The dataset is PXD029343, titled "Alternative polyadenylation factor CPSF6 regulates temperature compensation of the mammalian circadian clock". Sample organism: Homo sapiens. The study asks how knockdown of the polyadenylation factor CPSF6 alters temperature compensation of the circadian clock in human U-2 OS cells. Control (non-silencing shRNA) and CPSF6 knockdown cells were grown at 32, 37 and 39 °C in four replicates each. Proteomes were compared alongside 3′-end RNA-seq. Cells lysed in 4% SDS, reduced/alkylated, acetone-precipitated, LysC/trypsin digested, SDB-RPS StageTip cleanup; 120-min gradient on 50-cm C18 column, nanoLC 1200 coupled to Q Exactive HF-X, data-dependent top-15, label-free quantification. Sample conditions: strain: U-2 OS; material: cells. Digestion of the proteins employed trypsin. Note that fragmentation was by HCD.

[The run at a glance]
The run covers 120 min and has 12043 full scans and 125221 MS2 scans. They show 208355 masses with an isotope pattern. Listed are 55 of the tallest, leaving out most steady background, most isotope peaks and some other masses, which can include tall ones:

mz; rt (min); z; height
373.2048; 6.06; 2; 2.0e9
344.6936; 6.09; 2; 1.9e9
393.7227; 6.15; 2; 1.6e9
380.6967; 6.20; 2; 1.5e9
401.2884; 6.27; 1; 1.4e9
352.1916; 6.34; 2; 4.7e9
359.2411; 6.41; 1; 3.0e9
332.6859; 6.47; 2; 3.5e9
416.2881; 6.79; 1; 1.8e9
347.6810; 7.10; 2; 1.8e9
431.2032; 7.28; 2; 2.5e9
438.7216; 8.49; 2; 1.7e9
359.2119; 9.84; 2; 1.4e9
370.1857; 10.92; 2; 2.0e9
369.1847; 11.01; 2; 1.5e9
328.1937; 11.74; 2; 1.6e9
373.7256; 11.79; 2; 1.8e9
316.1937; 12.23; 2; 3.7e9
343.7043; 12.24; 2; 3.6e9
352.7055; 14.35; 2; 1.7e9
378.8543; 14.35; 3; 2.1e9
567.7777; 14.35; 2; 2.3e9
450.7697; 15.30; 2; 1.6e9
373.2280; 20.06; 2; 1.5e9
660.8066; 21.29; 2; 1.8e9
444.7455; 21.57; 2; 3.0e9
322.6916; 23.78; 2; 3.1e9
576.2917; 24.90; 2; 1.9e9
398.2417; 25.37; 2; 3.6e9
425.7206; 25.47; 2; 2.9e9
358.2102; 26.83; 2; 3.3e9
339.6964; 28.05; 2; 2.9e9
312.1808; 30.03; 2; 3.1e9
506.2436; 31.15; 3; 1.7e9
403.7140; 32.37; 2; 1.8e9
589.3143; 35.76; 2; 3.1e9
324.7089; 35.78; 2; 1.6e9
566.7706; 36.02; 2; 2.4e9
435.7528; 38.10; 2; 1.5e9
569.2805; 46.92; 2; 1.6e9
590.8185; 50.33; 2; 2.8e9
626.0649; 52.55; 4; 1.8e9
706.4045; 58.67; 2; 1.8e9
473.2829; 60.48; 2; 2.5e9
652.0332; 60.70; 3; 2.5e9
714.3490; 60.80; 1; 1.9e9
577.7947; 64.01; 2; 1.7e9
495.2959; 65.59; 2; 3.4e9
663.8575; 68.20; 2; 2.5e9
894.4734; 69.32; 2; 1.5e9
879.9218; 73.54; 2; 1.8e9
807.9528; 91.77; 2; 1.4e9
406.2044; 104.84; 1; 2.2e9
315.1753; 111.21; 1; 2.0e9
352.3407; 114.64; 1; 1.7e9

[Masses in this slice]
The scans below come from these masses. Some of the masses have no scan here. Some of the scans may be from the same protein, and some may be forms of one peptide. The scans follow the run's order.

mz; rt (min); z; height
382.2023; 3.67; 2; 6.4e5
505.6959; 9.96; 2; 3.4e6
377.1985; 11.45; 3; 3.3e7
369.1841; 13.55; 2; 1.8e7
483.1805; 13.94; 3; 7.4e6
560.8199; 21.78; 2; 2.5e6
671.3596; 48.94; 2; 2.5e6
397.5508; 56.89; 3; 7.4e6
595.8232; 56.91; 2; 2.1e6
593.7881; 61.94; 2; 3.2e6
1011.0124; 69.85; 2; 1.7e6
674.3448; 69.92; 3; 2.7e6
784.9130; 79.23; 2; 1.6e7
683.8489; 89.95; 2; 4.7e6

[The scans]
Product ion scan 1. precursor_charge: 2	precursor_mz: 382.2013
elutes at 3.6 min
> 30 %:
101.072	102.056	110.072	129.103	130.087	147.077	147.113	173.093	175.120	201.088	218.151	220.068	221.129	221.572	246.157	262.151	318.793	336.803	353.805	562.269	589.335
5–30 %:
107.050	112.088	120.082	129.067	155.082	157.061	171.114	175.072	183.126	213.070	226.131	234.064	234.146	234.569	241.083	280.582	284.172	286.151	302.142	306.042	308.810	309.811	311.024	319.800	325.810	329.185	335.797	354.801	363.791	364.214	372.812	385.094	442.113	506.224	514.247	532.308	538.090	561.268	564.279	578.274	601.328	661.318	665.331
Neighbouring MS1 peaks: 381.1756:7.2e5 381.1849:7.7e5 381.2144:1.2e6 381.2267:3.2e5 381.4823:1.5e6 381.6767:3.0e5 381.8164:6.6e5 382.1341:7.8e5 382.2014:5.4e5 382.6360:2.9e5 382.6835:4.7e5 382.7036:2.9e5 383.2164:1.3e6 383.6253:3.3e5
Peptide matches:
#1 SSGGLQSK (prob. 0.95)
Annotated peaks: 147.113 (y1+), 234.146 (y2+), 532.308 (y5+), 589.335 (y6+), 175.072 (b2+), 129.103 (y1-H2O+), 130.087 (y1-NH3+), 157.061 (b2-H2O+), 147.077 (a2+), 101.072 (imm. Q)

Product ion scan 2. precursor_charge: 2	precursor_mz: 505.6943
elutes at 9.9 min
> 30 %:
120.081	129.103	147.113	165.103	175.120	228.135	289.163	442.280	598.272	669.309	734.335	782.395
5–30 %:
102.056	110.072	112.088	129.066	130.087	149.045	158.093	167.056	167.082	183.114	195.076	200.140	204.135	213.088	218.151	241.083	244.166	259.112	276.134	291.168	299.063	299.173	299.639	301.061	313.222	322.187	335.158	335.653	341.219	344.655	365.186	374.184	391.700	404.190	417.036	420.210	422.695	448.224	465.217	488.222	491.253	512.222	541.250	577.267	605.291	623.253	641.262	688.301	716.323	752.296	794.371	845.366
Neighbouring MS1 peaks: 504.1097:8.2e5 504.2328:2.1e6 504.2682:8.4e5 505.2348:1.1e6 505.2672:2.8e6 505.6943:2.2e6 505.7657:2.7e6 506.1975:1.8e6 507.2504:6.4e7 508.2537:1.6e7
Peptide matches:
#1 [-17.0265]-QEEEM[+15.9949]M[+15.9949]AK (prob. 0.90)
Annotated peaks: 147.113 (y1+), 218.151 (y2+), 365.186 (y3+), 512.222 (y4+), 641.262 (y5+), 241.083 (b2+), 129.103 (y1-H2O+), 130.087 (y1-NH3+), 200.140 (y2-H2O+), 448.224 (y4-CH4SO+), 577.267 (y5-CH4SO+), 623.253 (y5-H2O+), 752.296 (y6-H2O+), 213.088 (a2+), 102.056 (imm. E)

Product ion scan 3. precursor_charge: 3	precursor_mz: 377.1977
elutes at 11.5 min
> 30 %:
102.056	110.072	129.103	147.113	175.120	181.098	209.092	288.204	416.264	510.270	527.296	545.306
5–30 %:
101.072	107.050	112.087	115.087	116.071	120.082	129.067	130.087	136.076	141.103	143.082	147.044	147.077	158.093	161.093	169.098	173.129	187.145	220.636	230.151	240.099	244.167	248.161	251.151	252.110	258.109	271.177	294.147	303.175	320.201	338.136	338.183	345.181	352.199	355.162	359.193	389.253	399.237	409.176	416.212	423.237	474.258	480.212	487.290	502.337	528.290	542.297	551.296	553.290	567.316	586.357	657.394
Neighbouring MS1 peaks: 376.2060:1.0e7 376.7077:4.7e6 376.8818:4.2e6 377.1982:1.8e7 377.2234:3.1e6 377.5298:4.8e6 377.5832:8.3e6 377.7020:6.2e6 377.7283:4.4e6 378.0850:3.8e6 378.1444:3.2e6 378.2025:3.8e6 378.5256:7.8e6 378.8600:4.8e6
Peptide matches:
#1 TLHAQVADM[+15.9949]K (prob. 0.90)
Annotated peaks: 147.113 (y1+), 294.147 (y2+), 409.176 (y3+), 480.212 (y4+), 352.199 (b3+), 423.237 (b4+), 551.296 (b5+), 129.103 (y1-H2O+), 130.087 (y1-NH3+), 230.151 (y2-CH4SO+), 345.181 (y3-CH4SO+), 416.212 (y4-CH4SO+), 187.145 (a2+), 101.072 (imm. Q), 110.072 (imm. H)

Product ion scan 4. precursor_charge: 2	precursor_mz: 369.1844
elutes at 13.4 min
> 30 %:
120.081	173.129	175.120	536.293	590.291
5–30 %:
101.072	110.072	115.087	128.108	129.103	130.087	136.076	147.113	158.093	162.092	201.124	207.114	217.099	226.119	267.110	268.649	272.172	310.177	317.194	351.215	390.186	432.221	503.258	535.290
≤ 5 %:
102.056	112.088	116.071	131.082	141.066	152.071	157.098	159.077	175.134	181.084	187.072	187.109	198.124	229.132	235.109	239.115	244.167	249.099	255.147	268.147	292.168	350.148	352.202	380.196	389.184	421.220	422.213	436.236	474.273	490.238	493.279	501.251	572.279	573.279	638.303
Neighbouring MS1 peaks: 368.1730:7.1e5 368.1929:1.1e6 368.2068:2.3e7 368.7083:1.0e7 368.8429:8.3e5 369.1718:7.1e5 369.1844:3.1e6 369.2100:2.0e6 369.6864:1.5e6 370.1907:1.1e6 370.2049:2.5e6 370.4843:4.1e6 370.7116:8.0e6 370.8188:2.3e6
Peptide matches:
#1 FSADAAR (prob. 0.98)
Annotated peaks: 175.120 (y1+), 317.194 (y3+), 432.221 (y4+), 503.258 (y5+), 590.291 (y6+), 235.109 (b2+), 158.093 (y1-NH3+), 229.132 (y2-NH3+), 572.279 (y6-H2O+), 217.099 (b2-H2O+), 207.114 (a2+), 112.088 (imm. R-NH3), 120.081 (imm. F)

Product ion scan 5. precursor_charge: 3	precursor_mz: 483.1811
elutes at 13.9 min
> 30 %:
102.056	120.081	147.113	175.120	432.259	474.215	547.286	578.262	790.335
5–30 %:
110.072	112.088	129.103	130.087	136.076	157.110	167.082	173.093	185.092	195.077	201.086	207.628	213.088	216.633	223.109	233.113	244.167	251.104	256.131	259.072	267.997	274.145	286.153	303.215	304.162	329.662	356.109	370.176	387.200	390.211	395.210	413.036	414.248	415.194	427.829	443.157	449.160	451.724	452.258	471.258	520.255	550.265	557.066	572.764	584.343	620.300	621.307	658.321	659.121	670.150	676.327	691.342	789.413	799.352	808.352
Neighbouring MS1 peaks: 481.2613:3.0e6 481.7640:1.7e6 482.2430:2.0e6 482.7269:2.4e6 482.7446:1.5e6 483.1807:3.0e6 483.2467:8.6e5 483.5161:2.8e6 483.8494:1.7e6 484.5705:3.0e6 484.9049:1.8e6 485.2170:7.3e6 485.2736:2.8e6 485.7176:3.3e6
Peptide matches:
#1 EM[+15.9949]EAELEDERK with an iron(III) ion in place of three protons (+52.911 Da) (unlocalised) (prob. 0.90)
Annotated peaks: 147.113 (y1+), 303.215 (y2+), 432.259 (y3+), 216.633 (y3++), 547.286 (y4+), 274.145 (y4++), 676.327 (y5+), 789.413 (y6+), 395.210 (y6++), 659.121 (b5+), 129.103 (y1-H2O+), 130.087 (y1-NH3+), 414.248 (y3-H2O+), 207.628 (y3-H2O++), 658.321 (y5-H2O+), 329.662 (y5-H2O++), 213.088 (b2-CH4SO+), 259.072 (b2-H2O+), 102.056 (a1+), 112.088 (imm. R-NH3)

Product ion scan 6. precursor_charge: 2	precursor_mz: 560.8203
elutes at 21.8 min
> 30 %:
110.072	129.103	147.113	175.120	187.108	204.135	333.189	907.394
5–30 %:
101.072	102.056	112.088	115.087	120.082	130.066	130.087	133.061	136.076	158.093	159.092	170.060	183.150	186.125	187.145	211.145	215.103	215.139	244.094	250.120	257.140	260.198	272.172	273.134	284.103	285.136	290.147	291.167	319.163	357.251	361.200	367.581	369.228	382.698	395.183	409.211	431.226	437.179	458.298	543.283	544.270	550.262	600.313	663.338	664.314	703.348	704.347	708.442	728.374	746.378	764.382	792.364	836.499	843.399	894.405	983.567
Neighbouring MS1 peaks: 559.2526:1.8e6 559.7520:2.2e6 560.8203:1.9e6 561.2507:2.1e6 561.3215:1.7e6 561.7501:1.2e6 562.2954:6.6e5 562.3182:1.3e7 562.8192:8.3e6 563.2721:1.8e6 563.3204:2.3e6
Peptide matches:
#1 HFQHLTPIK (prob. 0.99)
Annotated peaks: 147.113 (y1+), 260.198 (y2+), 357.251 (y3+), 458.298 (y4+), 708.442 (y6+), 836.499 (y7+), 983.567 (y8+), 285.136 (b2+), 550.262 (b4+), 663.338 (b5+), 764.382 (b6+), 382.698 (b6++), 431.226 (b7++), 129.103 (y1-H2O+), 130.087 (y1-NH3+), 395.183 (b3-H2O+), 746.378 (b6-H2O+), 257.140 (a2+), 101.072 (imm. Q), 110.072 (imm. H), 120.082 (imm. F)

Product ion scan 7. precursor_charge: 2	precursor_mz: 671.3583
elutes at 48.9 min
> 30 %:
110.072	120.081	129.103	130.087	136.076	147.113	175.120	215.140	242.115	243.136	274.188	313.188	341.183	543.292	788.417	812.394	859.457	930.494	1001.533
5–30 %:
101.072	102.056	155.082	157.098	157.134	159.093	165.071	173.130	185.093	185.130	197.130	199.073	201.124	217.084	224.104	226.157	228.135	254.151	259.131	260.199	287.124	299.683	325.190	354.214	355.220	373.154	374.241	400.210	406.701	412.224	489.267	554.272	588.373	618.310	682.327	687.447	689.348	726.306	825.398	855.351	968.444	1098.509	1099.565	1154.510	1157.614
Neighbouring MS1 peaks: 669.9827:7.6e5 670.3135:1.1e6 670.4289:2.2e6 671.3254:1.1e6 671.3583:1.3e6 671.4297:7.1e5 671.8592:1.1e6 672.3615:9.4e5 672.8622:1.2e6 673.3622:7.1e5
Peptide matches:
#1 SPGVAAAVAEDGGLK (prob. 0.99)
Annotated peaks: 147.113 (y1+), 260.199 (y2+), 374.241 (y4+), 489.267 (y5+), 618.310 (y6+), 689.348 (y7+), 788.417 (y8+), 859.457 (y9+), 930.494 (y10+), 1001.533 (y11+), 1157.614 (y13+), 185.093 (b2+), 242.115 (b3+), 341.183 (b4+), 412.224 (b5+), 129.103 (y1-H2O+), 130.087 (y1-NH3+), 224.104 (b3-H2O+), 157.098 (a2+), 313.188 (a4+), 228.135 (internal GVA), 254.151 (internal PGV), 325.190 (internal PGVA), 102.056 (imm. E)

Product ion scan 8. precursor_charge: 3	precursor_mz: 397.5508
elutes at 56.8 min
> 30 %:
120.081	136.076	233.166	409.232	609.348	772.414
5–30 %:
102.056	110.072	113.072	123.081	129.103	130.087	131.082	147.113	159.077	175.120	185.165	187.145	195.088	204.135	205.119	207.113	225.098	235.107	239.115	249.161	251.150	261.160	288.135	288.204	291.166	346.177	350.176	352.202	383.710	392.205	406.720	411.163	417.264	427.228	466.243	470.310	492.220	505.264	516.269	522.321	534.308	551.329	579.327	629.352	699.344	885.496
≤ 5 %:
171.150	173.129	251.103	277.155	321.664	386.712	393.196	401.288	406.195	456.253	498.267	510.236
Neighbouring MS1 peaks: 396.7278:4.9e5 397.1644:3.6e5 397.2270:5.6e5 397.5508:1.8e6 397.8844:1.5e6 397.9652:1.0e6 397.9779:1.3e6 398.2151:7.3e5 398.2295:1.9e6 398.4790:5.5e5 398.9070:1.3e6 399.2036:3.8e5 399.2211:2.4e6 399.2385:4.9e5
Peptide matches:
#1 ASFLYSLPHR (prob. 0.99)
Annotated peaks: 175.120 (y1+), 409.232 (y3+), 205.119 (y3++), 522.321 (y4+), 609.348 (y5+), 772.414 (y6+), 386.712 (y6++), 885.496 (y7+), 159.077 (b2+), 392.205 (y3-NH3+), 288.135 (b3-H2O+), 131.082 (a2+), 207.113 (internal SF-CO), 233.166 (internal FL-CO), 235.107 (internal SF), 249.161 (internal LY-CO), 251.103 (internal YS), 261.160 (internal FL), 277.155 (internal LY), 110.072 (imm. H), 120.081 (imm. F), 136.076 (imm. Y)

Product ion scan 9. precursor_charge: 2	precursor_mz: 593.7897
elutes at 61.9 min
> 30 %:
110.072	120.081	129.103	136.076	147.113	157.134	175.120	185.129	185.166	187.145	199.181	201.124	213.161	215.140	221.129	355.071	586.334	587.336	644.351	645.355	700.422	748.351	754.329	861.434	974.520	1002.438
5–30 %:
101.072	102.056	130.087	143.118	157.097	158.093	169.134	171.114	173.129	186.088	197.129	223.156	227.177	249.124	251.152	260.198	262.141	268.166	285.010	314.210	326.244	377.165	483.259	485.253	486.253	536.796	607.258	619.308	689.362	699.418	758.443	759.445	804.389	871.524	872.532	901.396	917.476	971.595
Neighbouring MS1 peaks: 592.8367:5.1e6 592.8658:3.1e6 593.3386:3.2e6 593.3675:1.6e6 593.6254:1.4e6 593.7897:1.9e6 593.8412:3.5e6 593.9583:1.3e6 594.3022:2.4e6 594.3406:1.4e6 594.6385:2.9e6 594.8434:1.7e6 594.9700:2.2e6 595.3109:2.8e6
Peptide matches:
#1 AITFFTEDDK (prob. 0.99)
Annotated peaks: 147.113 (y1+), 262.141 (y2+), 377.165 (y3+), 607.258 (y5+), 754.329 (y6+), 901.396 (y7+), 1002.438 (y8+), 185.129 (b2+), 129.103 (y1-H2O+), 130.087 (y1-NH3+), 268.166 (b3-H2O+), 157.134 (a2+), 102.056 (imm. E), 120.081 (imm. F)

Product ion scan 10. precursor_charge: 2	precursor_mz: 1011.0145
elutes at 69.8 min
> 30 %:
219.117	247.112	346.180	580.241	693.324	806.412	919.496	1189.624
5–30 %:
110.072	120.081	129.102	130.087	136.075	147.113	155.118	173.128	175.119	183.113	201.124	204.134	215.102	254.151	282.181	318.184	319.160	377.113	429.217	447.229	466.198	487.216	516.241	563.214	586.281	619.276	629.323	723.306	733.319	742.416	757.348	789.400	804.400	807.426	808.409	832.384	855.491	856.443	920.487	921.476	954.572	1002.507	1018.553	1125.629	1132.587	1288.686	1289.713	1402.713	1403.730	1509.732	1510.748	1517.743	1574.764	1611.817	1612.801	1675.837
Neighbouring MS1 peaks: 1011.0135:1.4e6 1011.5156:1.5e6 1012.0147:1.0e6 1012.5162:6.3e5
Peptide matches:
#1 M[+15.9949]VVTGDNVGNVILLNM[+15.9949]DGK (prob. 0.99)
Annotated peaks: 147.113 (y1+), 204.134 (y2+), 319.160 (y3+), 466.198 (y4+), 580.241 (y5+), 693.324 (y6+), 806.412 (y7+), 919.496 (y8+), 1018.553 (y9+), 1132.587 (y10+), 1189.624 (y11+), 1288.686 (y12+), 1402.713 (y13+), 1517.743 (y14+), 1574.764 (y15+), 1675.837 (y16+), 247.112 (b2+), 346.180 (b3+), 447.229 (b4+), 619.276 (b6+), 733.319 (b7+), 832.384 (b8+), 129.102 (y1-H2O+), 130.087 (y1-NH3+), 516.241 (y5-CH4SO+), 563.214 (y5-NH3+), 629.323 (y6-CH4SO+), 855.491 (y8-CH4SO+), 1125.629 (y11-CH4SO+), 183.113 (b2-CH4SO+), 282.181 (b3-CH4SO+), 429.217 (b4-H2O+), 219.117 (a2+), 318.184 (a3+), 1002.507 (precursor-NH3++), 173.128 (internal VT-CO), 201.124 (internal VT), 377.113 (internal NM[+15.9949]D)

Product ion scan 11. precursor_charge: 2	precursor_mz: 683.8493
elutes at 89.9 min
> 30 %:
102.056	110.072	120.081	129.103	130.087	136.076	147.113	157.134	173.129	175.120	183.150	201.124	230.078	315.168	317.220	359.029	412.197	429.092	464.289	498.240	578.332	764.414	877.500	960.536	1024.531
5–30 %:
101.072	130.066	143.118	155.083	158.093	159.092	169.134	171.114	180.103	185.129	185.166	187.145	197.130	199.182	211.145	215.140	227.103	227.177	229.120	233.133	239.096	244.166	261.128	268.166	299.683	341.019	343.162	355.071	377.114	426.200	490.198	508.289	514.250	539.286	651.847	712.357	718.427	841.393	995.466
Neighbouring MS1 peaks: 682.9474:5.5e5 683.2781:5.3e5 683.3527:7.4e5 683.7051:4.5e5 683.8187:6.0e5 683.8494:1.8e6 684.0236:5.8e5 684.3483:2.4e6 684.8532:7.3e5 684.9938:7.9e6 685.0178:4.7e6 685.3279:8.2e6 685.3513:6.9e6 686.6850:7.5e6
Peptide matches:
#1 GGDIM[+15.9949]LWNFGIK (prob. 0.99)
Annotated peaks: 147.113 (y1+), 317.220 (y3+), 464.289 (y4+), 578.332 (y5+), 764.414 (y6+), 877.500 (y7+), 1024.531 (y8+), 230.078 (b3+), 343.162 (b4+), 490.198 (b5+), 129.103 (y1-H2O+), 130.087 (y1-NH3+), 960.536 (y8-CH4SO+), 426.200 (b5-CH4SO+), 539.286 (b6-CH4SO+), 315.168 (a4+), 651.847 (precursor-CH4SO++), 120.081 (imm. F), 159.092 (imm. W)

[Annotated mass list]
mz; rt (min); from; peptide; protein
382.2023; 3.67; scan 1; SSGGLQSK; PAPOLG
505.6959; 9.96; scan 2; [-17.0265]-QEEEM[+15.9949]M[+15.9949]AK; MYH9
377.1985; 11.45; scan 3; TLHAQVADM[+15.9949]K; MYH9
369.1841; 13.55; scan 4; FSADAAR; DDX52
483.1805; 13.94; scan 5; EM[+15.9949]EAELEDERK + an iron(III) ion in place of three protons (+52.911 Da) (site open); MYH9
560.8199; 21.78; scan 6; HFQHLTPIK; DDB2
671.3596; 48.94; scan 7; SPGVAAAVAEDGGLK; DCUN1D5
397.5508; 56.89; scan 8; ASFLYSLPHR; DDB2
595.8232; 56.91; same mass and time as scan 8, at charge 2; ASFLYSLPHR; DDB2
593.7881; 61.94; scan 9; AITFFTEDDK; DDX52
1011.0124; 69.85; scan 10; M[+15.9949]VVTGDNVGNVILLNM[+15.9949]DGK; DDB2
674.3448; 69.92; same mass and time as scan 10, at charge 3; M[+15.9949]VVTGDNVGNVILLNM[+15.9949]DGK; DDB2
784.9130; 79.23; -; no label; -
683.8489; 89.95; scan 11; GGDIM[+15.9949]LWNFGIK; DDB2

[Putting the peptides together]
- Scans 2, 3 and 5: 3 peptides of Myosin-9 (MYH9, P35579). These scans cover residues 843-850, 1361-1370 and 1593-1603 of its 1960 residues.
- Scans 4 and 9: 2 peptides of Probable ATP-dependent RNA helicase DDX52 (DDX52, Q9Y2R4). These scans cover residues 21-27 and 512-521 of its 599 residues.
- Scans 6, 8, 10 and 11: 4 peptides of DNA damage-binding protein 2 (DDB2, Q92466). These scans cover residues 133-144, 215-233, 279-288 and 333-341 of its 427 residues.